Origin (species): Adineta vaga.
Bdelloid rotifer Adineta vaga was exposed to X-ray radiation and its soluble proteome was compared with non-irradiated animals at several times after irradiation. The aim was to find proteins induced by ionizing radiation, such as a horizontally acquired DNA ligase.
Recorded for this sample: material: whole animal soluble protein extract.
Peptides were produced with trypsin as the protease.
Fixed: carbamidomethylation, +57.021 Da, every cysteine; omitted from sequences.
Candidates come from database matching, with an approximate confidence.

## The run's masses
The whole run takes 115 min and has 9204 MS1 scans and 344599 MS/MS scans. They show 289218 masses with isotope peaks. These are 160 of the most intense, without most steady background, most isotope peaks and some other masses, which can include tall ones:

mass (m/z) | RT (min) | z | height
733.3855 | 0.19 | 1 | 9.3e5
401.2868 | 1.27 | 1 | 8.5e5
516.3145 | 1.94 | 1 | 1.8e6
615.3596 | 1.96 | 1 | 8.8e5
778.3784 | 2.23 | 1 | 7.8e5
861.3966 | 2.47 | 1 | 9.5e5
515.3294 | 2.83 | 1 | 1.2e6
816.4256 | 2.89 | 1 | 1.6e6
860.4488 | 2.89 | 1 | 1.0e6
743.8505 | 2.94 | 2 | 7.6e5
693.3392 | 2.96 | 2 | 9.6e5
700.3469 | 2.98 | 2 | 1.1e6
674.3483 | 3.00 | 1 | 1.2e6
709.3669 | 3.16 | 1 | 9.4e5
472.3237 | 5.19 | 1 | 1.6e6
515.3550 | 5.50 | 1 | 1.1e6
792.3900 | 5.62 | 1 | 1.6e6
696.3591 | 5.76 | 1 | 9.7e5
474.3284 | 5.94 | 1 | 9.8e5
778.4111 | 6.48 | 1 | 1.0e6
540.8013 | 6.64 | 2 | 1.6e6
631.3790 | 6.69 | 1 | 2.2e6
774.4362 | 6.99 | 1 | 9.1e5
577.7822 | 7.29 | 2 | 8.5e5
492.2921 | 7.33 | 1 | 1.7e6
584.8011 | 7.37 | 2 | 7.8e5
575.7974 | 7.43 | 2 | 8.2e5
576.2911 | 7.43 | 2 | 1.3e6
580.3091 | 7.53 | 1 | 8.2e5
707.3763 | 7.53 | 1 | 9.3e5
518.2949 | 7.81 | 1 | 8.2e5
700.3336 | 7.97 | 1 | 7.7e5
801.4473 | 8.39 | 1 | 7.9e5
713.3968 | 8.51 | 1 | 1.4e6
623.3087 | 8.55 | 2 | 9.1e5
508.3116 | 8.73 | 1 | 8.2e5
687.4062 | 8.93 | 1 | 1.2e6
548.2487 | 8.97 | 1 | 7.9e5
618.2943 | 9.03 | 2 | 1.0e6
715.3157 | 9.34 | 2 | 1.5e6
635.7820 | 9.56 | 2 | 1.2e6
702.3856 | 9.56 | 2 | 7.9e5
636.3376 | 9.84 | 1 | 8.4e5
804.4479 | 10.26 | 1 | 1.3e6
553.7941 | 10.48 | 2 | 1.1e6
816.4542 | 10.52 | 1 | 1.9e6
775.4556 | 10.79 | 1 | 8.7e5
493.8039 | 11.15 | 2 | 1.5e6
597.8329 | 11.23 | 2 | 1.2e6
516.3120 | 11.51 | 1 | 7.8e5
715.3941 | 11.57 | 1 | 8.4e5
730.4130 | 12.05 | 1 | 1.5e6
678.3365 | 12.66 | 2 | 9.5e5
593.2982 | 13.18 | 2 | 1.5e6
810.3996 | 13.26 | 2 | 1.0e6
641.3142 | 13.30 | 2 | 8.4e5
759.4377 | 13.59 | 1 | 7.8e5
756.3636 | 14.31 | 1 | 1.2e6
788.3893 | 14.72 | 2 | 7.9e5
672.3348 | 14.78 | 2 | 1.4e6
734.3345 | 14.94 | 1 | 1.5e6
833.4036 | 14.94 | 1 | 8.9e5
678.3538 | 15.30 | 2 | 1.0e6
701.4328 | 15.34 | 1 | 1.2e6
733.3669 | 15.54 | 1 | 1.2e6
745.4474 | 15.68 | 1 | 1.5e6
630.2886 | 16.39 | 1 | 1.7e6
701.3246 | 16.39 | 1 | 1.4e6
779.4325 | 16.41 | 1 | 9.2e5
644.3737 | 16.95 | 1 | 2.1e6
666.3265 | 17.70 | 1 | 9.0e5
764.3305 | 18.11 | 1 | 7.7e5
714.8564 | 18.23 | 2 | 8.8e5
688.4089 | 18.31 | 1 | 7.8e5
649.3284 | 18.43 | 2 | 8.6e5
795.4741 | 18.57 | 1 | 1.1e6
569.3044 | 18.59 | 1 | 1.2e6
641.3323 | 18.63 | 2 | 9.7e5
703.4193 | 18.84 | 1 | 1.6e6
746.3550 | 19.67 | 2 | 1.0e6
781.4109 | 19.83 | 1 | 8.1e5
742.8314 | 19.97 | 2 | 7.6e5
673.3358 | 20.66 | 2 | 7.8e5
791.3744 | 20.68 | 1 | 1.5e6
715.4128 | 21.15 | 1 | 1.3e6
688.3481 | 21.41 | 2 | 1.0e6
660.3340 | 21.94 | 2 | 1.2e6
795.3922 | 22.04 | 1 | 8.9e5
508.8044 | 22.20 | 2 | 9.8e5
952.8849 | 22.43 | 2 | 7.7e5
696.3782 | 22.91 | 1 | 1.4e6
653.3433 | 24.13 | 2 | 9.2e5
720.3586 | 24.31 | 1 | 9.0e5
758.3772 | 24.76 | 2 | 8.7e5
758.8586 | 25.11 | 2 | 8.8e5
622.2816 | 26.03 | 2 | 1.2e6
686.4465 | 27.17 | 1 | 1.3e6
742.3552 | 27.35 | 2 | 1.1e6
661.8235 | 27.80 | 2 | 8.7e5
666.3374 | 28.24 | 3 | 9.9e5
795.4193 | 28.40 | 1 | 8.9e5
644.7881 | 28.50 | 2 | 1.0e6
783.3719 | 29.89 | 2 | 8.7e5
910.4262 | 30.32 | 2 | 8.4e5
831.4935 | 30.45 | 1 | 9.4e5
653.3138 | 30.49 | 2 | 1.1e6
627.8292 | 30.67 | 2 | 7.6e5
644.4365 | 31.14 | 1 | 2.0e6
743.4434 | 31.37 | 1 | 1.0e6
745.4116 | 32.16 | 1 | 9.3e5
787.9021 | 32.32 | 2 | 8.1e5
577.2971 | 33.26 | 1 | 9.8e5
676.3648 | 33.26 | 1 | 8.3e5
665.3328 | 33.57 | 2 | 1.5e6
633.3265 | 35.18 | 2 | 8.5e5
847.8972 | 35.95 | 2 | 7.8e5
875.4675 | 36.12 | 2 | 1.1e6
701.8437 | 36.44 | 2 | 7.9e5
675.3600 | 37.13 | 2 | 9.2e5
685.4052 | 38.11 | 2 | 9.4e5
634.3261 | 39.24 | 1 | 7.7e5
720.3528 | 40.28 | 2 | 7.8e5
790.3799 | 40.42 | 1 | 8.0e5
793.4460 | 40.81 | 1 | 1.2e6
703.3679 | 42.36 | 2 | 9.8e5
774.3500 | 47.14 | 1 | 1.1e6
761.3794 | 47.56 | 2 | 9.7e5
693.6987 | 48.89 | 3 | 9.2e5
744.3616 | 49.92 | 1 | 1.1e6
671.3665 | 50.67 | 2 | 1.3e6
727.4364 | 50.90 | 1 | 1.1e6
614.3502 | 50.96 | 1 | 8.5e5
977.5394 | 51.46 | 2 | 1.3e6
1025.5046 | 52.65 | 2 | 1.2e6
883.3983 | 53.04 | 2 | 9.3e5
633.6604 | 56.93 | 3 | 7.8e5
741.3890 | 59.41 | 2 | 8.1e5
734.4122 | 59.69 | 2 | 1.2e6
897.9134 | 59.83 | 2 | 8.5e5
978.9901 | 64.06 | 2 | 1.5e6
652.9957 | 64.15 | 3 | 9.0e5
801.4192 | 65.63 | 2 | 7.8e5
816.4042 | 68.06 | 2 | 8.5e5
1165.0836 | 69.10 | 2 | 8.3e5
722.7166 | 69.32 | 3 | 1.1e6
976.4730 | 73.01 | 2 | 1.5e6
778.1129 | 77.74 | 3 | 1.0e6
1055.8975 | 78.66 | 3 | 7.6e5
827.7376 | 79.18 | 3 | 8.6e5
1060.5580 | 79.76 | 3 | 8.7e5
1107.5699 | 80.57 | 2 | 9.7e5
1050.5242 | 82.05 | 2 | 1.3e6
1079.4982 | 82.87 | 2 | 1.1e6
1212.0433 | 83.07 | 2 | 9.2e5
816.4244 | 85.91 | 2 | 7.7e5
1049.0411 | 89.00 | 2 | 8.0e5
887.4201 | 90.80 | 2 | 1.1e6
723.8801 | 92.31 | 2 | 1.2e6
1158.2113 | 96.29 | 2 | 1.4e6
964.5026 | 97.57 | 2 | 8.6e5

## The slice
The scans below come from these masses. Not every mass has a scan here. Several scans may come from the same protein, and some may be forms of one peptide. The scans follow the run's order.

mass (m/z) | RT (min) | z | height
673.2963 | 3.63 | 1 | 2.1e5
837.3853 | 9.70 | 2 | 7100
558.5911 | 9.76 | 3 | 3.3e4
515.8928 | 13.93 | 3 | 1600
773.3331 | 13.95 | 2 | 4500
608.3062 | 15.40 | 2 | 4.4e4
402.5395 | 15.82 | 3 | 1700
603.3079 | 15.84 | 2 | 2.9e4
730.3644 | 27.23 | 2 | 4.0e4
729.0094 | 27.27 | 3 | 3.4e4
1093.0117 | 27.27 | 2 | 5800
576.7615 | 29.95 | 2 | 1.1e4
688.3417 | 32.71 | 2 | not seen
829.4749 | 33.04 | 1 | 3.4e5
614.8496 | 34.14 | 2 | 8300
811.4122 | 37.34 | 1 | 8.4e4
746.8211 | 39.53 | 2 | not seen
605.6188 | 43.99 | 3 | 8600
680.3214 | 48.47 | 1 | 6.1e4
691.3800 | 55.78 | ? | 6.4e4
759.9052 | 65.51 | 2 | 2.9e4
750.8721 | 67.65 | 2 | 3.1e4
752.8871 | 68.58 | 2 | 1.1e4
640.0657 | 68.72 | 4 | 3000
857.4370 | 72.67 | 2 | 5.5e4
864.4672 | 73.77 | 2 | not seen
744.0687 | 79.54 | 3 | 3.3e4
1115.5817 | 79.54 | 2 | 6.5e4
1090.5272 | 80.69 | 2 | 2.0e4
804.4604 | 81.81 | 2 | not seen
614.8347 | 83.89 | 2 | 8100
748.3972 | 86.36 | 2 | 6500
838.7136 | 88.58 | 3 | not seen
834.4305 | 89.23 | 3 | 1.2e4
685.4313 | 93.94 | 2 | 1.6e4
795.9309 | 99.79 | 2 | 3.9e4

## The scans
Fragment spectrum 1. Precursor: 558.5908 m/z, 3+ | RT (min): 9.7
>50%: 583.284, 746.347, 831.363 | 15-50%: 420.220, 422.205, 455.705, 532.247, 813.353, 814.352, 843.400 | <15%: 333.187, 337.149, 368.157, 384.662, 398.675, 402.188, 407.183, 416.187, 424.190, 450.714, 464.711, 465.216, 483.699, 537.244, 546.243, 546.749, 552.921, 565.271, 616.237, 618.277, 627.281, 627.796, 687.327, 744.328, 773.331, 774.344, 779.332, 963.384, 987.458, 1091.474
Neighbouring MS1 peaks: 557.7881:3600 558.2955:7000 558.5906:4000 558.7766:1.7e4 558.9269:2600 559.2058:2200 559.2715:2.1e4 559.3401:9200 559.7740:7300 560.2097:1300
Marked peaks:
mz,ion
333.187,y3 +SAR
420.220,y4 +S
583.284,y5 +Y
746.347,y6 +Y
843.400,y7 +P
422.205,y7^2
987.458,y9 +GS
627.281,y11^2 +HE
773.331,y13^2 +YE
744.328,b6
831.363,b7 +S
416.187,b7^2
464.711,b8^2 +P
1091.474,b9 +Y
546.243,b9^2
565.271,y5-H2O
618.277,y11-H2O^2
813.353,b7-H2O
407.183,b7-H2O^2
455.705,b8-H2O^2
537.244,b9-H2O^2
552.921,precursor-NH3^3
424.190,internal PYY
546.749,b9^2 13C
814.352,b7-H2O 13C
Top hit: KYEHEGSPYYSSAR
Est. probability: 99%
Runners-up: none

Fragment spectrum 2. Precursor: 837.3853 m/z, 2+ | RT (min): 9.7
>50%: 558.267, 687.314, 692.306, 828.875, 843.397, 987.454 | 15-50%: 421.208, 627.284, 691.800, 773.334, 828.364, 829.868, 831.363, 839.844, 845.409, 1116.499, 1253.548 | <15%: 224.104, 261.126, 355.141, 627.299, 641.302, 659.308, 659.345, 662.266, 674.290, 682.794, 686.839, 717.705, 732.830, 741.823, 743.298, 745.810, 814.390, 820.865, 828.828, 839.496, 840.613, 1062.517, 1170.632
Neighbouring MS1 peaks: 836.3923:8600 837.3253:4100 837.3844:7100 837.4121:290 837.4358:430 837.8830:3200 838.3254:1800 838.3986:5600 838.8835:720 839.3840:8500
Same neutral mass as scan 1, at another charge and at about the same time. Shared peaks include scan 1's b7, y7, y9, y11^2 and y13^2.
Marked peaks:
mz,ion
843.397,y7
987.454,y9 +GS
1116.499,y10 +E
1253.548,y11 +H
627.284,y11^2
691.800,y12^2 +E
773.334,y13^2 +Y
421.208,b3 +KYE
558.267,b4 +H
687.314,b5 +E
831.363,b7 +GS
682.794,y12-H2O^2
741.823,b13-NH3^2
828.364,precursor-H2O^2
828.875,precursor-NH3^2
261.126,internal PY
Top hit: KYEHEGSPYYSSAR
Est. probability: 90%
Runners-up: none

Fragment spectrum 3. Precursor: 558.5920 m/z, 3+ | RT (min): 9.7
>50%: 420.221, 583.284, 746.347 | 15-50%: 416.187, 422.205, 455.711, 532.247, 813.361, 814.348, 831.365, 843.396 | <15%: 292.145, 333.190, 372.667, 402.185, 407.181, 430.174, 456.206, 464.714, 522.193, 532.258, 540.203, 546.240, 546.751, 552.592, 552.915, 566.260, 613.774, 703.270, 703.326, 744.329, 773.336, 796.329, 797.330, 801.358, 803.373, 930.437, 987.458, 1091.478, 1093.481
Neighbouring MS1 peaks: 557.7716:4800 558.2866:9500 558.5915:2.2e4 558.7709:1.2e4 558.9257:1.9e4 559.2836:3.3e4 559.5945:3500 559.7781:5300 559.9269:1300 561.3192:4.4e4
The same neutral mass as scan 2, in a different charge state and at about the same time. The peaks in common include that scan's b7, y7, y9 and y13^2.
Marked peaks:
mz,ion
333.190,y3 +SAR
420.221,y4 +S
583.284,y5 +Y
292.145,y5^2
746.347,y6 +Y
843.396,y7 +P
422.205,y7^2
930.437,y8 +S
987.458,y9 +G
773.336,y13^2
744.329,b6
372.667,b6^2
831.365,b7 +S
416.187,b7^2
464.714,b8^2 +P
1091.478,b9 +Y
546.240,b9^2
566.260,y5-NH3
813.361,b7-H2O
814.348,b7-NH3
407.181,b7-H2O^2
455.711,b8-H2O^2
456.206,b8-NH3^2
803.373,a7
552.592,precursor-H2O^3
552.915,precursor-NH3^3
430.174,internal YEH
Top hit: KYEHEGSPYYSSAR
Est. probability: 99%
Runners-up: none

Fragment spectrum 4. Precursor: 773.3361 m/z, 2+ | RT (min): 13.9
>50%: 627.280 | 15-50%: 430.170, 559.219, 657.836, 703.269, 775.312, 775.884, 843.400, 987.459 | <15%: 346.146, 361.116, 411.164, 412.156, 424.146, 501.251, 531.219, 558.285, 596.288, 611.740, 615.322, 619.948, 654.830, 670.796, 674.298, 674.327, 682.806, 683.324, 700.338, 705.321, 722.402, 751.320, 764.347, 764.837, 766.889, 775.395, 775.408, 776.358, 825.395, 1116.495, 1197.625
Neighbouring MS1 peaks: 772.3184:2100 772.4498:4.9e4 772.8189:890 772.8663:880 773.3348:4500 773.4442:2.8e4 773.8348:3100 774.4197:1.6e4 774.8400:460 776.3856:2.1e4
Against scan 1, the neutral mass is about 128.09 Da lighter. Recurring here: that scan's y7, y9 and y11^2. Shifted by that mass: scan 1's b7 to 703.269 (b6 here).
Marked peaks:
mz,ion
843.400,y7
987.459,y9 +GS
1116.495,y10 +E
627.280,y11^2 +H
430.170,b3 +YEH
559.219,b4 +E
703.269,b6 +GS
825.395,y7-H2O
682.806,y12-H2O^2
412.156,b3-H2O
531.219,a4
411.164,internal HEGS
Top hit: YEHEGSPYYSSAR
Est. probability: 90%
Runners-up: none

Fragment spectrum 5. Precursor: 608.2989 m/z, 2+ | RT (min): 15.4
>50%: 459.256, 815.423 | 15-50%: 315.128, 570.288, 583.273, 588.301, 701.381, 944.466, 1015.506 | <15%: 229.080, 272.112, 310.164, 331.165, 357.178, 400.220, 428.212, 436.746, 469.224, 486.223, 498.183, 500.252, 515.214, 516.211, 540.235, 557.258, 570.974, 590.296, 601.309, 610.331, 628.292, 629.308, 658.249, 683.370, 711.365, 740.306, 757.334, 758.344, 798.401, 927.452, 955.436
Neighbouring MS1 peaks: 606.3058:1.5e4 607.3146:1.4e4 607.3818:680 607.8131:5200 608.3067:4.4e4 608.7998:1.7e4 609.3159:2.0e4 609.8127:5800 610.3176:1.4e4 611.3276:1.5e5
Marked peaks:
mz,ion
459.256,y5
588.301,y6 +E
701.381,y7 +I
815.423,y8 +N
944.466,y9 +E
1015.506,y10 +A
515.214,b5
628.292,b6 +I
757.334,b7 +E
570.288,y6-H2O
683.370,y7-H2O
798.401,y8-NH3
498.183,b5-NH3
740.306,b7-NH3
315.128,internal AEN
357.178,internal ENI
428.212,internal AENI
Top hit: AEAENIEPSAGK
Est. probability: 99%
Runners-up: none

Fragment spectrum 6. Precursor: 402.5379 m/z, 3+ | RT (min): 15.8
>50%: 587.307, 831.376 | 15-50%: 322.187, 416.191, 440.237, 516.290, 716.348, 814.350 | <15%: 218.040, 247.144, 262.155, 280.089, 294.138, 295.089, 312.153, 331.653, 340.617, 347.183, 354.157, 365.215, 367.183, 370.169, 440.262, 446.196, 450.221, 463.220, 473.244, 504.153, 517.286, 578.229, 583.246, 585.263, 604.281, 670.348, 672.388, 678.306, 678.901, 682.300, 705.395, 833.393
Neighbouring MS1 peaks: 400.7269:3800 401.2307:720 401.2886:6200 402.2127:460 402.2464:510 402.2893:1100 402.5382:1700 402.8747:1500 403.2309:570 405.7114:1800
Marked peaks:
mz,ion
440.237,y3 +HQR
587.307,y4 +F
716.348,y5 +E
831.376,y6 +D
416.191,y6^2
814.350,y6-NH3
473.244,b4-NH3
247.144,internal FV
Top hit: KFVDEFHQR
Est. probability: 95%
Runners-up: none

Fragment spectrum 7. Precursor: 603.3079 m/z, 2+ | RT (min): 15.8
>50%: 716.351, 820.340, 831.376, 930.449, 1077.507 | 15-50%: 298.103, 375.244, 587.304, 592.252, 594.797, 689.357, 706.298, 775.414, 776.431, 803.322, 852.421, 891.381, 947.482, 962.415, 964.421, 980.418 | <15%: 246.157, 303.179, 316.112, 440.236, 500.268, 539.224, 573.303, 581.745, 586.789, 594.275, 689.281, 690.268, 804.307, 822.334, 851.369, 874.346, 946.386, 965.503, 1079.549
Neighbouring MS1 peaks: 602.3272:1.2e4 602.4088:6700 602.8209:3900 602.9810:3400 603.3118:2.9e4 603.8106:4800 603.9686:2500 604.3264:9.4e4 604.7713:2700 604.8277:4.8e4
The same neutral mass as scan 6, at another charge and at about the same time. Shared peaks include scan 6's y3, y4, y5 and y6.
Marked peaks:
mz,ion
303.179,y2 +QR
440.236,y3 +H
587.304,y4 +F
716.351,y5 +E
831.376,y6 +D
930.449,y7 +V
1077.507,y8 +F
375.244,b3 +KFV
594.797,precursor-NH3^2
Top hit: KFVDEFHQR
Est. probability: 99%
Runners-up: none

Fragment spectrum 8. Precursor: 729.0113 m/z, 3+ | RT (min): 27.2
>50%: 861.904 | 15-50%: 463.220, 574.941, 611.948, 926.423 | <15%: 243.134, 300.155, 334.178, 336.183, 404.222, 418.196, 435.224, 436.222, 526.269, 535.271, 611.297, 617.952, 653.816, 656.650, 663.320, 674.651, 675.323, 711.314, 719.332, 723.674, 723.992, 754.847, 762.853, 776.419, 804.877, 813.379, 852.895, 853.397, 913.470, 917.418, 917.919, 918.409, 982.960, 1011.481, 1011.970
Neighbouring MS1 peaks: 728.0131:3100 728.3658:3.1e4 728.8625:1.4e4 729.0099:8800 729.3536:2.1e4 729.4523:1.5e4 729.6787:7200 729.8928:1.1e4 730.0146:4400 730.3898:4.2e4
Marked peaks:
mz,ion
404.222,y3 +TQR
535.271,y4 +M
663.320,y5 +Q
776.419,y6 +L
913.470,y7 +H
611.297,y10^2 +GNH
719.332,y12^2 +SE
762.853,y13^2 +S
813.379,y14^2 +T
861.904,y15^2 +P
926.423,y16^2 +E
617.952,y16^3
982.960,y17^2 +I
1011.481,y18^2 +G
674.651,y18^3
334.178,b3 +YGI
463.220,b4 +E
804.877,y14-NH3^2
852.895,y15-H2O^2
853.397,y15-NH3^2
917.418,y16-H2O^2
917.919,y16-NH3^2
435.224,a4
243.134,internal IE
300.155,internal GIE
Top hit: YGIEPTSSEGNHHLQMTQR
Est. probability: 99%
Runners-up: none

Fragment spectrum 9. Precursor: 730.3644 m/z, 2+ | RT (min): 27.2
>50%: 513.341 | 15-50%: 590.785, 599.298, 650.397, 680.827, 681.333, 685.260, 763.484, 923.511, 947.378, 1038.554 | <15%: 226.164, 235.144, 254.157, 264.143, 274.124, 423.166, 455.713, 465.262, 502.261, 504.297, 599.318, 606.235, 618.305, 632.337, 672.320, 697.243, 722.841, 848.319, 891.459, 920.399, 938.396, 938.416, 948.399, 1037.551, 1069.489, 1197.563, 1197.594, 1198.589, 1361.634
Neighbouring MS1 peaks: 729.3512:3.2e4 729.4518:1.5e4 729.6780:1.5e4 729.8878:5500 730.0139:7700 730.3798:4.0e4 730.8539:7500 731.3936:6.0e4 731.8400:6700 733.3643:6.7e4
Marked peaks:
mz,ion
513.341,y5
650.397,y6 +H
763.484,y7 +L
923.511,y8 +C
1037.551,y9 +N
1197.594,y10 +C
599.298,y10^2
680.827,y11^2 +Y
423.166,b3 +VYC
697.243,b5 +NC
947.378,b7 +LH
590.785,y10-NH3^2
672.320,y11-NH3^2
235.144,a2
681.333,y11^2 13C
1038.554,y9 13C
1198.589,y10 13C
Top hit: VYCNCLHPGVIK
Est. probability: 99%
Runners-up: none

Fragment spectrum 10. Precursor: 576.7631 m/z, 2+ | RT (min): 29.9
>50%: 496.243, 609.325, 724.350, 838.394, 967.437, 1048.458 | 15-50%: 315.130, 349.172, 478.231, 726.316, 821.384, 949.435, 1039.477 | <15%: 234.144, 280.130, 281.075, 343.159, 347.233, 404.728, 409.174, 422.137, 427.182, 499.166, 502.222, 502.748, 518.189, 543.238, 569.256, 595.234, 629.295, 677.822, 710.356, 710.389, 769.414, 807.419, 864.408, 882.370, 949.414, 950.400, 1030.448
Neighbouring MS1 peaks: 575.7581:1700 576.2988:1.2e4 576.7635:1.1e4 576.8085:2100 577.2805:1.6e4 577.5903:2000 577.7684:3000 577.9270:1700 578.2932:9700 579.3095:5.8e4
Marked peaks:
mz,ion
234.144,y2 +SK
349.172,y3 +D
496.243,y4 +F
609.325,y5 +I
724.350,y6 +D
838.394,y7 +N
967.437,y8 +E
315.130,b3 +NAE
478.231,y4-H2O
949.435,y8-H2O
950.400,y8-NH3
343.159,internal NDI
Top hit: NAENDIFDSK
Est. probability: 75%
Runners-up: none

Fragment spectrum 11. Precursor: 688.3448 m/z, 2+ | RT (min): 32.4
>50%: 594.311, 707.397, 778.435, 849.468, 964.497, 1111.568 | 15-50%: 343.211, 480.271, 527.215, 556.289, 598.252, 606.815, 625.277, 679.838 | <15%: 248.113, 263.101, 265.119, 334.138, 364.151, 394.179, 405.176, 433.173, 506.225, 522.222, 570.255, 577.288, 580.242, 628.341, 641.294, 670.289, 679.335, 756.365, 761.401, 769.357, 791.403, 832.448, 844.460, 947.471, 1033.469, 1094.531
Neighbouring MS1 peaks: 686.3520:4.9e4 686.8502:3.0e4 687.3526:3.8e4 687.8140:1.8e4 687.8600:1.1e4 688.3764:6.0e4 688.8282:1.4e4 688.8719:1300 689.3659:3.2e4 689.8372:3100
Marked peaks:
mz,ion
343.211,y3 +PAR
480.271,y4 +H
594.311,y5 +N
707.397,y6 +I
778.435,y7 +A
849.468,y8 +A
964.497,y9 +D
1111.568,y10 +F
556.289,y10^2
606.815,y11^2 +T
265.119,b2 +YT
527.215,b4 +FD
598.252,b5 +A
1033.469,b9
577.288,y5-NH3
761.401,y7-NH3
832.448,y8-NH3
947.471,y9-NH3
1094.531,y10-NH3
394.179,b3-H2O
580.242,b5-H2O
570.255,a5
679.335,precursor-H2O^2
679.838,precursor-NH3^2
263.101,internal FD
364.151,internal TFD
405.176,internal FDAA
Top hit: YTFDAAINHPAR
Est. probability: 99%
Runners-up: none

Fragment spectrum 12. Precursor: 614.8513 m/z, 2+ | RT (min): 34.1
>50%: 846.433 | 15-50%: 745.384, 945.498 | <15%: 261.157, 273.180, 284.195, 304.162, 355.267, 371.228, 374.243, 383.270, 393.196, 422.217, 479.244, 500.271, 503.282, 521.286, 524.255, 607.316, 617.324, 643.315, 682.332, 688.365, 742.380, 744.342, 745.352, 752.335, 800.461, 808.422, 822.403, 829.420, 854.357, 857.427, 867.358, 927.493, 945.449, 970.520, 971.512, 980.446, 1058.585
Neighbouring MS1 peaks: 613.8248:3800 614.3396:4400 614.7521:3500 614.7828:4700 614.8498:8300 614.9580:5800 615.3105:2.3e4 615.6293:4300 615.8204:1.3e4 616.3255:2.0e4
Marked peaks:
mz,ion
374.243,y4
503.282,y5 +E
617.324,y6 +N
688.365,y7 +A
745.384,y8 +G
846.433,y9 +T
945.498,y10 +V
1058.585,y11 +I
284.195,b3 +VAI
383.270,b4 +V
927.493,y10-H2O
521.286,y11-NH3^2
371.228,internal IVTG
Top hit: VAIVTGANEGIGK
Est. probability: 99%
Runners-up: none

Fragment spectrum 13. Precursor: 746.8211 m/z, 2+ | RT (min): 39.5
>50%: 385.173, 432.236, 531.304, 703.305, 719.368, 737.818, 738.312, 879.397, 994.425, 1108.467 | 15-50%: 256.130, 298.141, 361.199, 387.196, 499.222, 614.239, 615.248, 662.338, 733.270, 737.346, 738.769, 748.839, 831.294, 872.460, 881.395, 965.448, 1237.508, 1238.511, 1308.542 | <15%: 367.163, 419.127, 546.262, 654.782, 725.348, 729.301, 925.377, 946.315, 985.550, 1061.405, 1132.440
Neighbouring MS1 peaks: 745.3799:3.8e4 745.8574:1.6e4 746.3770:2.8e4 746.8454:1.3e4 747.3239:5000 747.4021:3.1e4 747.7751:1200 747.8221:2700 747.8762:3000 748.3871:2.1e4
Marked peaks:
mz,ion
361.199,y2 +WR
432.236,y3 +A
531.304,y4 +V
662.338,y5 +M
719.368,y6 +G
879.397,y7 +C
994.425,y8 +D
1108.467,y9 +N
1237.508,y10 +E
1308.542,y11 +A
654.782,y11^2
703.305,y12^2 +P
256.130,b3 +SPA
385.173,b4 +E
614.239,b6 +ND
831.294,b8 +CG
1061.405,b10 +MV
1132.440,b11 +A
367.163,b4-H2O
737.818,precursor-H2O^2
738.312,precursor-NH3^2
298.141,internal PAE
Top hit: SPAENDCGMVAWR
Est. probability: 99%
Runners-up: none

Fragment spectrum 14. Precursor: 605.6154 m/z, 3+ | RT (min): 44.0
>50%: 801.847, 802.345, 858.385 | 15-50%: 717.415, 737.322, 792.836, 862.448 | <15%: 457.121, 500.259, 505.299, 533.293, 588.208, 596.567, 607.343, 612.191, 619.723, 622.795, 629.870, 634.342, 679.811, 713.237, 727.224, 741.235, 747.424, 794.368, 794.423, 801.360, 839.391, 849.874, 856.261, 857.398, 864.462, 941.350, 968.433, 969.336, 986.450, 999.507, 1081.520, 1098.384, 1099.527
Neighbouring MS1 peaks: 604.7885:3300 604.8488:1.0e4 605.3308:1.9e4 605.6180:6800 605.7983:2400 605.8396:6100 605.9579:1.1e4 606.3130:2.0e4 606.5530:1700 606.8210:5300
Marked peaks: no assignments
Top hit: unidentified

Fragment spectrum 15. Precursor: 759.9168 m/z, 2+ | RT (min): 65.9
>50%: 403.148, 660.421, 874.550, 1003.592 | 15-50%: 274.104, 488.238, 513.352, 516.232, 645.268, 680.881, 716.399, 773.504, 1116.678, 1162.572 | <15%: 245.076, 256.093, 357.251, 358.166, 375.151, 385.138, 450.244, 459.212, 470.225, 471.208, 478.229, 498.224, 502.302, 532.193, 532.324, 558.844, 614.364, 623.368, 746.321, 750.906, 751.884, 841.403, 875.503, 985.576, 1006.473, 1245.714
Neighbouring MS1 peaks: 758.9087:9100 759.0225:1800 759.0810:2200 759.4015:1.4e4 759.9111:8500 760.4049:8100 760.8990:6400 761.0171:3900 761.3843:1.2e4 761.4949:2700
Marked peaks:
mz,ion
357.251,y3 +PLK
513.352,y4 +R
660.421,y5 +F
773.504,y6 +L
874.550,y7 +T
1003.592,y8 +E
502.302,y8^2
1116.678,y9 +I
558.844,y9^2
1245.714,y10 +E
623.368,y10^2
680.881,y11^2 +D
716.399,y12^2 +A
274.104,b3 +SAD
403.148,b4 +E
516.232,b5 +I
645.268,b6 +E
746.321,b7 +T
1006.473,b9 +LF
1162.572,b10 +R
985.576,y8-H2O
614.364,y10-H2O^2
256.093,b3-H2O
385.138,b4-H2O
498.224,b5-H2O
841.403,b8-H2O
375.151,a4
488.238,a5
750.906,precursor-H2O^2
245.076,internal DE
Top hit: SADEIETLFRPLK
Est. probability: 99%
Runners-up: none

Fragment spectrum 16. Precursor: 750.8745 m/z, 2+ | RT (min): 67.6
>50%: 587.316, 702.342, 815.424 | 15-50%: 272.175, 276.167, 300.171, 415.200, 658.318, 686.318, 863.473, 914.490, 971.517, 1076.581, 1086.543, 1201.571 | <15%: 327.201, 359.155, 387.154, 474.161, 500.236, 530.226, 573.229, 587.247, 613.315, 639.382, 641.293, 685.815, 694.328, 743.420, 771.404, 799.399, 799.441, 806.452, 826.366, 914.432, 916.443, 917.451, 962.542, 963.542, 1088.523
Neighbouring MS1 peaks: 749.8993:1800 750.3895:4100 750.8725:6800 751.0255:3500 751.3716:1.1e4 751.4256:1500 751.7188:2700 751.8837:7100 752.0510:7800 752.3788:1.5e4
Marked peaks:
mz,ion
276.167,y2 +TR
587.316,y5 +PVD
702.342,y6 +D
815.424,y7 +I
914.490,y8 +V
971.517,y9 +G
1086.543,y10 +D
1201.571,y11 +D
694.328,y12^2 +W
300.171,b2 +LW
415.200,b3 +D
530.226,b4 +D
587.247,b5 +G
686.318,b6 +V
799.399,b7 +I
914.432,b8 +D
685.815,y12-NH3^2
272.175,a2
658.318,a6
771.404,a7
387.154,internal DDGV
474.161,internal WDDG
Top hit: LWDDGVIDPVDTR
Est. probability: 99%
Runners-up: none

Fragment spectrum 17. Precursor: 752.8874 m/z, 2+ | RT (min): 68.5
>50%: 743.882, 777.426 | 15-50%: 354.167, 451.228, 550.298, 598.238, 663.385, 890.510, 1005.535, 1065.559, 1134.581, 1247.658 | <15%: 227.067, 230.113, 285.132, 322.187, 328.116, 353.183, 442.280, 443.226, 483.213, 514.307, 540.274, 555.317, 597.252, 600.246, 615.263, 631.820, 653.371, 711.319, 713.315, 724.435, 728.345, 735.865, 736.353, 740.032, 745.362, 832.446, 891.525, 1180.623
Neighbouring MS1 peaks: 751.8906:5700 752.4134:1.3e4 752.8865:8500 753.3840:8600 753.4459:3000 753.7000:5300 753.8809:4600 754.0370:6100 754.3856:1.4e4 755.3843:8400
Marked peaks: no assignments
Top hit: no peptide assigned

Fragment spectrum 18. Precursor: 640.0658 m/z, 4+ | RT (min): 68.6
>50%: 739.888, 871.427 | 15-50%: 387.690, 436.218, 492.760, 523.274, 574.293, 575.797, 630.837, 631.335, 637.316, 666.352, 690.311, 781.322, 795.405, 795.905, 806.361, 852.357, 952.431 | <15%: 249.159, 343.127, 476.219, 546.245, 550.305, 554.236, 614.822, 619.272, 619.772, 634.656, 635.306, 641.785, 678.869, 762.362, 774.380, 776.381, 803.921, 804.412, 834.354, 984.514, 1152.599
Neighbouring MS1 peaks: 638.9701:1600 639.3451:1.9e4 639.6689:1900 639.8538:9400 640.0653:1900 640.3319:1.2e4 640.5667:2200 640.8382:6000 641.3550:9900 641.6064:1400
Marked peaks:
mz,ion
523.274,y4
637.316,y5 +N
774.380,y6 +H
387.690,y6^2
871.427,y7 +P
436.218,y7^2
984.514,y8 +L
492.760,y8^2
574.293,y9^2 +Y
630.837,y10^2 +L
666.352,y11^2 +A
739.888,y12^2 +F
803.921,y13^2 +Q
781.322,b7
852.357,b8 +A
795.405,y13-NH3^2
834.354,b8-H2O
631.335,y10^2 13C
795.905,y13-NH3^2 13C
Top hit: FLSDGTCAVQFALYLPHNHPNR
Est. probability: 99%
Runners-up: none

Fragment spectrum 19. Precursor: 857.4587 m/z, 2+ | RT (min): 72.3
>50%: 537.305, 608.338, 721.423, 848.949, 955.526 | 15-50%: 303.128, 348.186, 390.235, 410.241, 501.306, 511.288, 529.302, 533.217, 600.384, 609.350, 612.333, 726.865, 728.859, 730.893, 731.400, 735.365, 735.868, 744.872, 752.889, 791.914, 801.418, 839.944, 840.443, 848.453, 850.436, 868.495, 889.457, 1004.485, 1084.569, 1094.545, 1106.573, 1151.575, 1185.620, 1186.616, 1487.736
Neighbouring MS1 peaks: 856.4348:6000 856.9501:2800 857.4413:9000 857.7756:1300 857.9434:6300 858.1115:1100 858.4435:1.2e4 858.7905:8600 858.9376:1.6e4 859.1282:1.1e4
Marked peaks:
mz,ion
390.235,y4
537.305,y5 +F
608.338,y6 +A
721.423,y7 +L
868.495,y8 +F
955.526,y9 +S
1084.569,y10 +E
1185.620,y11 +T
1487.736,y14 +SNT
529.302,b5
1106.573,b10
735.365,y14-H2O^2
735.868,y14-NH3^2
791.914,y15-H2O^2
410.241,b4-H2O
511.288,b5-H2O
612.333,b6-H2O
501.306,a5
848.453,precursor-H2O^2
848.949,precursor-NH3^2
303.128,internal SNT
1186.616,y11 13C
Top hit: ILSNTTESFLAFTAAK
Est. probability: 99%
Runners-up: none

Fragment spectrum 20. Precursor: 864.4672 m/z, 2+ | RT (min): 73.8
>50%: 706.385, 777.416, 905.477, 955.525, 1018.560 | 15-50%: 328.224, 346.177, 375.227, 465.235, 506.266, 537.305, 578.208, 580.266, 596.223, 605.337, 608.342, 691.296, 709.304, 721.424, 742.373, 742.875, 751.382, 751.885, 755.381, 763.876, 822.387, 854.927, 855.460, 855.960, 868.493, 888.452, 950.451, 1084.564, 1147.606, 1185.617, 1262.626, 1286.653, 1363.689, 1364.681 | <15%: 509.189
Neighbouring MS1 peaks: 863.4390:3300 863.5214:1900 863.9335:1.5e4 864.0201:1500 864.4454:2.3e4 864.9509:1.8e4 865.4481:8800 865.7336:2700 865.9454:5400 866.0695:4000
Marked peaks:
mz,ion
537.305,y5
608.342,y6 +A
721.424,y7 +L
868.493,y8 +F
955.525,y9 +S
1084.564,y10 +E
1185.617,y11 +T
1286.653,y12 +T
751.382,y14^2 +TN
328.224,b3 +ILT
742.373,y14-H2O^2
742.875,y14-NH3^2
855.460,precursor-H2O^2
855.960,precursor-NH3^2
751.885,y14^2 13C
Top hit: ILTNTTESFLAFTAAK
Est. probability: 99%
Runners-up: none
Apparently also in the isolation window: LSYTDELQATVMEVK (2+), giving y3 375.227, b4 465.235, y4 506.266, b5 580.266, y5 605.337, y6 706.385, b6 709.304, y7 777.416, b7 822.387, y8 905.477, b8 950.451, y9 1018.560, y10 1147.606, y11 1262.626

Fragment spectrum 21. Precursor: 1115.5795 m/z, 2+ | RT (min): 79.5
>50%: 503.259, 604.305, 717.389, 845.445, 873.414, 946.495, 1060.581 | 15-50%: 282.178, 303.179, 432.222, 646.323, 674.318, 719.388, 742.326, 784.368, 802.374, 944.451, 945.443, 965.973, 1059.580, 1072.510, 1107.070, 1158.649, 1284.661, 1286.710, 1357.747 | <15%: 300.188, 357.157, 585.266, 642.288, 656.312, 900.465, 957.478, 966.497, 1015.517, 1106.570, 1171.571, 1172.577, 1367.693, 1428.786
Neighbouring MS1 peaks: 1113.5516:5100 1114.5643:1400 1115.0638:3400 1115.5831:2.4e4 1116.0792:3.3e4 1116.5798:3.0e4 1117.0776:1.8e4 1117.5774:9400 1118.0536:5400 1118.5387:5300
Marked peaks:
mz,ion
303.179,y2 +QR
432.222,y3 +E
503.259,y4 +A
604.305,y5 +T
717.389,y6 +I
845.445,y7 +Q
946.495,y8 +T
1059.580,y9 +L
1158.649,y10 +V
1286.710,y11 +Q
1357.747,y12 +A
1428.786,y13 +A
900.465,y17^2
965.973,y18^2 +M
1015.517,y19^2 +V
300.188,b3 +ISV
674.318,b7
802.374,b8 +Q
873.414,b9 +A
944.451,b10 +A
1072.510,b11 +Q
1171.571,b12 +V
1284.661,b13 +L
957.478,y18-NH3^2
282.178,b3-H2O
656.312,b7-H2O
784.368,b8-H2O
1367.693,b14-H2O
646.323,a7
1106.570,precursor-H2O^2
1107.070,precursor-NH3^2
1172.577,b12 13C
Top hit: ISVMGGEQAAQVLTQITAEQR
Est. probability: 99%
Runners-up: none

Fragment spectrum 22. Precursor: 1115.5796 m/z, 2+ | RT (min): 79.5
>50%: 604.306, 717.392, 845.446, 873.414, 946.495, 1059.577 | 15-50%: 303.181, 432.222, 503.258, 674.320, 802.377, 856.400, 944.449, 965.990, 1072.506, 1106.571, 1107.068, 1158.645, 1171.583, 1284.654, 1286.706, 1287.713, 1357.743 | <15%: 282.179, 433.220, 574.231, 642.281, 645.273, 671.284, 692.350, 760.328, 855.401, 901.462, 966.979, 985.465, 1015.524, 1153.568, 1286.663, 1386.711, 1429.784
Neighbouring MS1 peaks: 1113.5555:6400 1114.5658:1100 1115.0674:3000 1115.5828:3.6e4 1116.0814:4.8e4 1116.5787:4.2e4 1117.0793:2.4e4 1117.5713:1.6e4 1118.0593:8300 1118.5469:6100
The same precursor as scan 21 and at about the same time. The peaks in common include that scan's y7, y8, y9, y10, y11, y12, y18^2 and y19^2.
Marked peaks:
mz,ion
303.181,y2 +QR
432.222,y3 +E
503.258,y4 +A
604.306,y5 +T
717.392,y6 +I
845.446,y7 +Q
946.495,y8 +T
1059.577,y9 +L
1158.645,y10 +V
1286.706,y11 +Q
1357.743,y12 +A
965.990,y18^2
1015.524,y19^2 +V
674.320,b7
802.377,b8 +Q
873.414,b9 +A
944.449,b10 +A
1072.506,b11 +Q
1171.583,b12 +V
1284.654,b13 +L
282.179,b3-H2O
855.401,b9-H2O
856.400,b9-NH3
1153.568,b12-H2O
1106.571,precursor-H2O^2
1107.068,precursor-NH3^2
1287.713,y11 13C
Top hit: ISVMGGEQAAQVLTQITAEQR
Est. probability: 99%
Runners-up: none

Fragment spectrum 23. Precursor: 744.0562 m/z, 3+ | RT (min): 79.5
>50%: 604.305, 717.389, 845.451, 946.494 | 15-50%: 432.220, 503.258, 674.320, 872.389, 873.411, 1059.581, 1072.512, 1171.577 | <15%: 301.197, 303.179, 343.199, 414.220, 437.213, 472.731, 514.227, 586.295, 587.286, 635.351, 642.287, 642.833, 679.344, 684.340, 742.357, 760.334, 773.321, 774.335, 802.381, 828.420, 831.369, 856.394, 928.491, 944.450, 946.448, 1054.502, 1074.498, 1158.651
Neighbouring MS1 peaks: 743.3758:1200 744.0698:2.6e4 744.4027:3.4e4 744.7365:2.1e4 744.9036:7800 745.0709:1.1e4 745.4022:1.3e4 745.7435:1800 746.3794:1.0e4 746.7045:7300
The same neutral mass as scan 22, in a different charge state and at about the same time. Recurring here: that scan's y3, y4, y5, y6, y7, y8, y9 and y10.
Marked peaks:
mz,ion
303.179,y2 +QR
432.220,y3 +E
503.258,y4 +A
604.305,y5 +T
717.389,y6 +I
845.451,y7 +Q
946.494,y8 +T
1059.581,y9 +L
1158.651,y10 +V
674.320,b7
802.381,b8 +Q
873.411,b9 +A
944.450,b10 +A
1072.512,b11 +Q
1171.577,b12 +V
586.295,y5-H2O
587.286,y5-NH3
828.420,y7-NH3
414.220,y7-H2O^2
928.491,y8-H2O
635.351,y11-NH3^2
856.394,b9-NH3
1054.502,b11-H2O
343.199,internal LTQ
Top hit: ISVMGGEQAAQVLTQITAEQR
Est. probability: 99%
Runners-up: none

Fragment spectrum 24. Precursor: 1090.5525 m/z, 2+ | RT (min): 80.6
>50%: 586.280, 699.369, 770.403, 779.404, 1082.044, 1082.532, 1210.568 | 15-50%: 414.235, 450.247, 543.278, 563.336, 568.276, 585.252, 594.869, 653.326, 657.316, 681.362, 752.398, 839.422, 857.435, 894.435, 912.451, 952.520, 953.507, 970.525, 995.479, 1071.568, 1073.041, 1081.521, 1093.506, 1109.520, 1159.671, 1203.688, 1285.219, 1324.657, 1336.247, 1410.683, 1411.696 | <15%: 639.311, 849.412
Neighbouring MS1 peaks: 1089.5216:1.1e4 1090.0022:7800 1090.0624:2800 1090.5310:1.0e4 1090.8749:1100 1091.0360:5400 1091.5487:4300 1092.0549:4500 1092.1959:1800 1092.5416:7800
Marked peaks:
mz,ion
450.247,y3 +FQR
563.336,y4 +L
414.235,b5
586.280,b7 +GD
699.369,b8 +L
770.403,b9 +A
857.435,b10 +S
970.525,b11 +L
1071.568,b12 +T
653.326,y11-NH3^2
568.276,b7-H2O
681.362,b8-H2O
752.398,b9-H2O
839.422,b10-H2O
952.520,b11-H2O
1081.521,precursor-NH3^2
Top hit: IGSVGGDLASLTN[+0.9840]LDSDLFQR picked at isotope +1
Est. probability: 55%
Runners-up: IGSVGGDLASLTNLDSDLFQR picked at isotope +2 (prob. 30%)

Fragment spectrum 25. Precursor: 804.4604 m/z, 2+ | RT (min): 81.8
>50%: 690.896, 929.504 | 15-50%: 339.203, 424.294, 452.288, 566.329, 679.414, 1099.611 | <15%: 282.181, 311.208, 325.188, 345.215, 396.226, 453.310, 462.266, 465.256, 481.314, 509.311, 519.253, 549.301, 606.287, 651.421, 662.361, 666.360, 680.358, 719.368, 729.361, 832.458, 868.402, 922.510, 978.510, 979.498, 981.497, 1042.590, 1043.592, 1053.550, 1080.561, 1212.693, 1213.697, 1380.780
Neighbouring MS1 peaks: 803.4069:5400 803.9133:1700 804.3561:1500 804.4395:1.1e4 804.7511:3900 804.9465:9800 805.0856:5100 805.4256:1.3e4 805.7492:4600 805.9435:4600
Marked peaks:
mz,ion
519.253,y5
606.287,y6 +S
719.368,y7 +L
832.458,y8 +I
929.504,y9 +P
465.256,y9^2
1042.590,y10 +I
1099.611,y11 +G
1212.693,y12 +I
1380.780,y14 +PA
690.896,y14^2
325.188,b3 +NIP
396.226,b4 +A
509.311,b5 +I
566.329,b6 +G
679.414,b7 +I
549.301,b6-NH3
481.314,a5
651.421,a7
282.181,internal IPA
339.203,internal PAIG
452.288,internal PAIGI
1043.592,y10 13C
1213.697,y12 13C
Top hit: NIPAIGIPILSSAADR
Est. probability: 50%
Runners-up: NIPALGIPILSSAADR (prob. 50%)

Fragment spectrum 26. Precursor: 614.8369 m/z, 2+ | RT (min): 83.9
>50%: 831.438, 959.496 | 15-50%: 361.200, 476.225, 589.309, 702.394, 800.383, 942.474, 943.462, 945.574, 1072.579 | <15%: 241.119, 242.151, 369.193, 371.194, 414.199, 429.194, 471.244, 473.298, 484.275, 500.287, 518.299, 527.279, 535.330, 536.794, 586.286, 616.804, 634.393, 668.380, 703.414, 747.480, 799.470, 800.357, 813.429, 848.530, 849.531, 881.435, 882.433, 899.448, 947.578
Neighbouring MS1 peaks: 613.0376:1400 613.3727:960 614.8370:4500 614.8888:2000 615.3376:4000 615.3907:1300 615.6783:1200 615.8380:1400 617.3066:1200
Marked peaks:
mz,ion
361.200,y2 +WR
476.225,y3 +D
589.309,y4 +L
702.394,y5 +I
831.438,y6 +E
959.496,y7 +Q
1072.579,y8 +I
536.794,y8^2
527.279,b5
813.429,y6-H2O
942.474,y7-NH3
471.244,y7-H2O^2
242.151,internal IQ
371.194,internal IQE
484.275,internal IQEI
Top hit: GVIQEILDWR
Est. probability: 99%
Runners-up: none

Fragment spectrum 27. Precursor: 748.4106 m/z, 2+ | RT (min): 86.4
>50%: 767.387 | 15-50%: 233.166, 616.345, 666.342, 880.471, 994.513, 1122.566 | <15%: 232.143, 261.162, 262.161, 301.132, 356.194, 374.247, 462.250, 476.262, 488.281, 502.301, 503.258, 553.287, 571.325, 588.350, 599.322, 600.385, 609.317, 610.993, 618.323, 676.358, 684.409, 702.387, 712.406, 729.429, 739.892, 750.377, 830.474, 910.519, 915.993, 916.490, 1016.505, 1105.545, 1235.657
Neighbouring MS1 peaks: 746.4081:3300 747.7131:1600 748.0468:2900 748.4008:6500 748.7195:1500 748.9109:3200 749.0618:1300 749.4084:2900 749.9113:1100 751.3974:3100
Marked peaks:
mz,ion
232.143,y2 +GR
462.250,y4 +MV
609.317,y5 +F
666.342,y6 +G
767.387,y7 +T
880.471,y8 +I
994.513,y9 +N
1122.566,y10 +Q
1235.657,y11 +L
261.162,b2 +LF
374.247,b3 +L
502.301,b4 +Q
616.345,b5 +N
729.429,b6 +I
830.474,b7 +T
1105.545,y10-NH3
599.322,b5-NH3
712.406,b6-NH3
233.166,a2
588.350,a5
739.892,precursor-NH3^2
356.194,internal LQN
503.258,internal FLQN
Top hit: LFLQNITGFMVGR
Est. probability: 99%
Runners-up: none

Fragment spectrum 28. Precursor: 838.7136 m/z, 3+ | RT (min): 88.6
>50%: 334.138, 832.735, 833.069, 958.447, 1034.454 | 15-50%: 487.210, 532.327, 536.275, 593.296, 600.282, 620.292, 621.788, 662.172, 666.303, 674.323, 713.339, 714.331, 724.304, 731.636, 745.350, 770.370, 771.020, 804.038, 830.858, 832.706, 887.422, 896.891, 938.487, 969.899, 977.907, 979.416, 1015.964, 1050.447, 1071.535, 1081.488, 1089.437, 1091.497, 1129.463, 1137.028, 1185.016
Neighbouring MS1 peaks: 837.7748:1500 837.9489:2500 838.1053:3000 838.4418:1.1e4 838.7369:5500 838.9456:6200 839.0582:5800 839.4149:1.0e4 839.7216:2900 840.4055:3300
Marked peaks: no assignments
Top hit: no confident match

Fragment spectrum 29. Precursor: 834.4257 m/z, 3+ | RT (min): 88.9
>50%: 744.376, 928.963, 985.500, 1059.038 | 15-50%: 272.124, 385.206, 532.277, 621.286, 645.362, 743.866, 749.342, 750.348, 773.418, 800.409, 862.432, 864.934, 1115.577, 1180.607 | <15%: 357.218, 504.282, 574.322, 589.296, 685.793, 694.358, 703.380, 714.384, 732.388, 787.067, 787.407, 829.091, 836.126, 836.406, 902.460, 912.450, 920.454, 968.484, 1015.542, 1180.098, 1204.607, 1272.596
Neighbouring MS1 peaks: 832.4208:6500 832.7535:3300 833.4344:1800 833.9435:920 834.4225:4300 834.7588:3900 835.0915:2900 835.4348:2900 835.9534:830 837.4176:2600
Marked peaks:
mz,ion
621.286,y5
749.342,y6 +Q
862.432,y7 +L
1272.596,y10 +HSW
743.866,y12^2 +TI
800.409,y13^2 +L
864.934,y14^2 +E
928.963,y15^2 +Q
985.500,y16^2 +I
1059.038,y17^2 +F
1115.577,y18^2 +L
1180.098,y19^2 +E
787.067,y19^3
272.124,b3 +AAE
385.206,b4 +L
532.277,b5 +F
645.362,b6 +I
773.418,b7 +Q
902.460,b8 +E
1015.542,b9 +L
920.454,y15-NH3^2
504.282,a5
787.407,y19^3 13C
1180.607,y19^2 13C
Top hit: AAELFIQELTIHSWLQTEESR
Est. probability: 99%
Runners-up: none

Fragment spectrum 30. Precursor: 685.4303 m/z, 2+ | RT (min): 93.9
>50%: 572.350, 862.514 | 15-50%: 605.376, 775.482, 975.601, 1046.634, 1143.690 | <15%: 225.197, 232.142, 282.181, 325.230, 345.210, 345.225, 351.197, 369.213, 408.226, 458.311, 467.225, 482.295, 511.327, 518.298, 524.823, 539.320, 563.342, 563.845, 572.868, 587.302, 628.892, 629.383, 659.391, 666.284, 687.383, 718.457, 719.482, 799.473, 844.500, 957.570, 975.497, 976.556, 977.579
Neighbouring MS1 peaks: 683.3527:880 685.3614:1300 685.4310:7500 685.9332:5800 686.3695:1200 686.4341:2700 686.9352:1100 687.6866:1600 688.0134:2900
Marked peaks:
mz,ion
232.142,y2 +GR
345.225,y3 +L
458.311,y4 +I
605.376,y5 +F
718.457,y6 +L
775.482,y7 +G
862.514,y8 +S
975.601,y9 +L
1046.634,y10 +A
1143.690,y11 +P
572.350,y11^2
628.892,y12^2 +I
844.500,y8-H2O
563.342,y11-H2O^2
563.845,y11-NH3^2
282.181,internal IPA
369.213,internal PALS
539.320,internal PALSGL
Top hit: IIPALSGLFILGR
Est. probability: 99%
Runners-up: none

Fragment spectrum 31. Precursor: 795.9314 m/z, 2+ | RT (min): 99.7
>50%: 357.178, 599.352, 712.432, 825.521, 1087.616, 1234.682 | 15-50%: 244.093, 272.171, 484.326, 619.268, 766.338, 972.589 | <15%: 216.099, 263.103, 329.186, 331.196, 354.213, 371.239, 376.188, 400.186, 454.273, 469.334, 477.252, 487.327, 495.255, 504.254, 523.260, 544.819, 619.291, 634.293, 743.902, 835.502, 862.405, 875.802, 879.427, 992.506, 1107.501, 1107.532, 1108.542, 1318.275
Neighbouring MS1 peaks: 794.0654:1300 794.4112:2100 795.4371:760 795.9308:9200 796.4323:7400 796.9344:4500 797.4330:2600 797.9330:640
Marked peaks:
mz,ion
272.171,y2 +PR
371.239,y3 +V
484.326,y4 +I
599.352,y5 +D
712.432,y6 +I
825.521,y7 +L
972.589,y8 +F
1087.616,y9 +D
1234.682,y10 +F
244.093,b2 +NE
357.178,b3 +L
504.254,b4 +F
619.268,b5 +D
766.338,b6 +F
879.427,b7 +L
992.506,b8 +I
1107.532,b9 +D
354.213,y3-NH3
862.405,b7-NH3
216.099,a2
329.186,a3
263.103,internal FD
376.188,internal LFD
1108.542,b9 13C
Top hit: NELFDFLIDIVPR
Est. probability: 99%
Runners-up: none

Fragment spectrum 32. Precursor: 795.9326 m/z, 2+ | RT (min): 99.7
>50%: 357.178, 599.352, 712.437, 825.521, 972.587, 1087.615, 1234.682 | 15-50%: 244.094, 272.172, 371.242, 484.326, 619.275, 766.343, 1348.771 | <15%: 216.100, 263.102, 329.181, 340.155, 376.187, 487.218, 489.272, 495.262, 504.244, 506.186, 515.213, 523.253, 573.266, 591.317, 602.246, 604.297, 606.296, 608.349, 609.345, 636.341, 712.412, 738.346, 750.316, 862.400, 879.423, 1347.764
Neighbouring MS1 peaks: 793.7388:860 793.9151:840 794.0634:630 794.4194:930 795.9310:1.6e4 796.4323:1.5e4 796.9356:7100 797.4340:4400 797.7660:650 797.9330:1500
The same precursor as scan 31 and at about the same time. Recurring here: scan 31's y3, y4, y5, y6, y7, y8, y9 and y10.
Marked peaks:
mz,ion
272.172,y2 +PR
371.242,y3 +V
484.326,y4 +I
599.352,y5 +D
712.437,y6 +I
825.521,y7 +L
972.587,y8 +F
1087.615,y9 +D
1234.682,y10 +F
1347.764,y11 +L
244.094,b2 +NE
357.178,b3 +L
504.244,b4 +F
619.275,b5 +D
766.343,b6 +F
879.423,b7 +L
340.155,b3-NH3
487.218,b4-NH3
602.246,b5-NH3
862.400,b7-NH3
216.100,a2
329.181,a3
738.346,a6
263.102,internal FD
376.187,internal LFD
489.272,internal DFLI
523.253,internal LFDF
1348.771,y11 13C
Top hit: NELFDFLIDIVPR
Est. probability: 99%
Runners-up: none

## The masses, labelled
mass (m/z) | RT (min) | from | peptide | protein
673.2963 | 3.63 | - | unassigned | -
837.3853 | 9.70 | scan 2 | KYEHEGSPYYSSAR | Small ribosomal subunit protein uS10 (A0A813MK69)
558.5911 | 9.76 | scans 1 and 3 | KYEHEGSPYYSSAR | Small ribosomal subunit protein uS10 (A0A813MK69)
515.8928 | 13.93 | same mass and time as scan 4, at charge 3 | YEHEGSPYYSSAR | Small ribosomal subunit protein uS10 (A0A813MK69)
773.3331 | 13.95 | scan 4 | YEHEGSPYYSSAR | Small ribosomal subunit protein uS10 (A0A813MK69)
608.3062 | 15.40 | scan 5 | AEAENIEPSAGK | Nuclear transcription factor Y subunit gamma (A0A814JNH1)
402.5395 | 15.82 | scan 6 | KFVDEFHQR | Flavin-containing monooxygenase (A0A814QD26)
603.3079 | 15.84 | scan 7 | KFVDEFHQR | Flavin-containing monooxygenase (A0A814QD26)
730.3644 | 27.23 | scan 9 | VYCNCLHPGVIK | Flavin-containing monooxygenase (A0A814QD26)
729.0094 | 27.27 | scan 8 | YGIEPTSSEGNHHLQMTQR | MAPEG family protein (A0A814L9X4)
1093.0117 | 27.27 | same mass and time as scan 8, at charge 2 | YGIEPTSSEGNHHLQMTQR | MAPEG family protein (A0A814L9X4)
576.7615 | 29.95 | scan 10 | NAENDIFDSK (uncertain) | -
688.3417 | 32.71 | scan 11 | YTFDAAINHPAR | MAPEG family protein (A0A814L9X4)
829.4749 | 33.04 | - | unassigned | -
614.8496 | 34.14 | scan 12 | VAIVTGANEGIGK | Flavin-containing monooxygenase (A0A814QD26)
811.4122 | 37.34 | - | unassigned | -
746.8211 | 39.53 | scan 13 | SPAENDCGMVAWR | Acetyl-CoA carboxylase (A0A813P7G0)
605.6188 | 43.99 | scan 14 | unassigned | -
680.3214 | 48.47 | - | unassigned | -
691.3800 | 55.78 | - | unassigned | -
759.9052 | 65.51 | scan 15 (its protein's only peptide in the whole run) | SADEIETLFRPLK | Uncharacterized protein (A0A814H4F3) (rests on one peptide)
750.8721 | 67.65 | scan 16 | LWDDGVIDPVDTR | Small ribosomal subunit protein uS10 (A0A813MK69)
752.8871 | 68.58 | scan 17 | unassigned | -
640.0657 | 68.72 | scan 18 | FLSDGTCAVQFALYLPHNHPNR | Acetyl-CoA carboxylase (A0A813P7G0)
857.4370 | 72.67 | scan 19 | ILSNTTESFLAFTAAK | a variant or close relative of MAPEG family protein (A0A814L9X4)
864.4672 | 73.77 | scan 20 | ILTNTTESFLAFTAAK | MAPEG family protein (A0A814L9X4)
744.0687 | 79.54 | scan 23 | ISVMGGEQAAQVLTQITAEQR | Small ribosomal subunit protein uS10 (A0A813MK69)
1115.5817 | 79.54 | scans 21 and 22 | ISVMGGEQAAQVLTQITAEQR | Small ribosomal subunit protein uS10 (A0A813MK69)
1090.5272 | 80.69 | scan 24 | IGSVGGDLASLTN[+0.9840]LDSDLFQR picked at isotope +1 (uncertain) | Acetyl-CoA carboxylase (A0A813P7G0)
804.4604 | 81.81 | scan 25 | NIPAIGIPILSSAADR (I or L uncertain) | MAPEG family protein (A0A814L9X4)
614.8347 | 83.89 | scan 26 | GVIQEILDWR | Acetyl-CoA carboxylase (A0A813P7G0)
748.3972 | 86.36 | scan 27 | LFLQNITGFMVGR | Small ribosomal subunit protein uS10 (A0A813MK69)
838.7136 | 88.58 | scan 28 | unassigned | -
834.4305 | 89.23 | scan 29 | AAELFIQELTIHSWLQTEESR | Nuclear transcription factor Y subunit gamma (A0A814JNH1)
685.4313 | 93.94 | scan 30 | IIPALSGLFILGR | MAPEG family protein (A0A814L9X4)
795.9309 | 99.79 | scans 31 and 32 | NELFDFLIDIVPR | Nuclear transcription factor Y subunit gamma (A0A814JNH1)

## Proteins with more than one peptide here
- Scans 1, 2, 3, 4, 16, 21, 22, 23 and 27: 5 peptides of Small ribosomal subunit protein uS10 (EDS130_LOCUS323, A0A813MK69, Adineta ricciae). These scans cover residues 505-517, 576-596 and 618-644 of its 669 residues.
- Scans 5, 29, 31 and 32: 3 peptides of Nuclear transcription factor Y subunit gamma (EDS130_LOCUS14031, A0A814JNH1, Adineta ricciae). These scans cover residues 6-17, 73-93 and 109-121 of its 188 residues.
- Scans 6, 7, 9 and 12: 3 peptides of Flavin-containing monooxygenase (EDS130_LOCUS20885, A0A814QD26, Adineta ricciae). These scans cover residues 442-454, 510-518 and 637-648 of its 740 residues.
- Scans 8, 11, 19, 20, 25 and 30: 6 peptides of MAPEG family protein (EDS130_LOCUS29376, A0A814L9X4, Adineta ricciae) or of its close relatives.
- Scans 13, 18, 24 and 26: 4 peptides of Acetyl-CoA carboxylase (BJG266_LOCUS2301, A0A813P7G0, Adineta steineri). These scans cover residues 1175-1196, 1206-1226, 1681-1693 and 2244-2253 of its 2726 residues.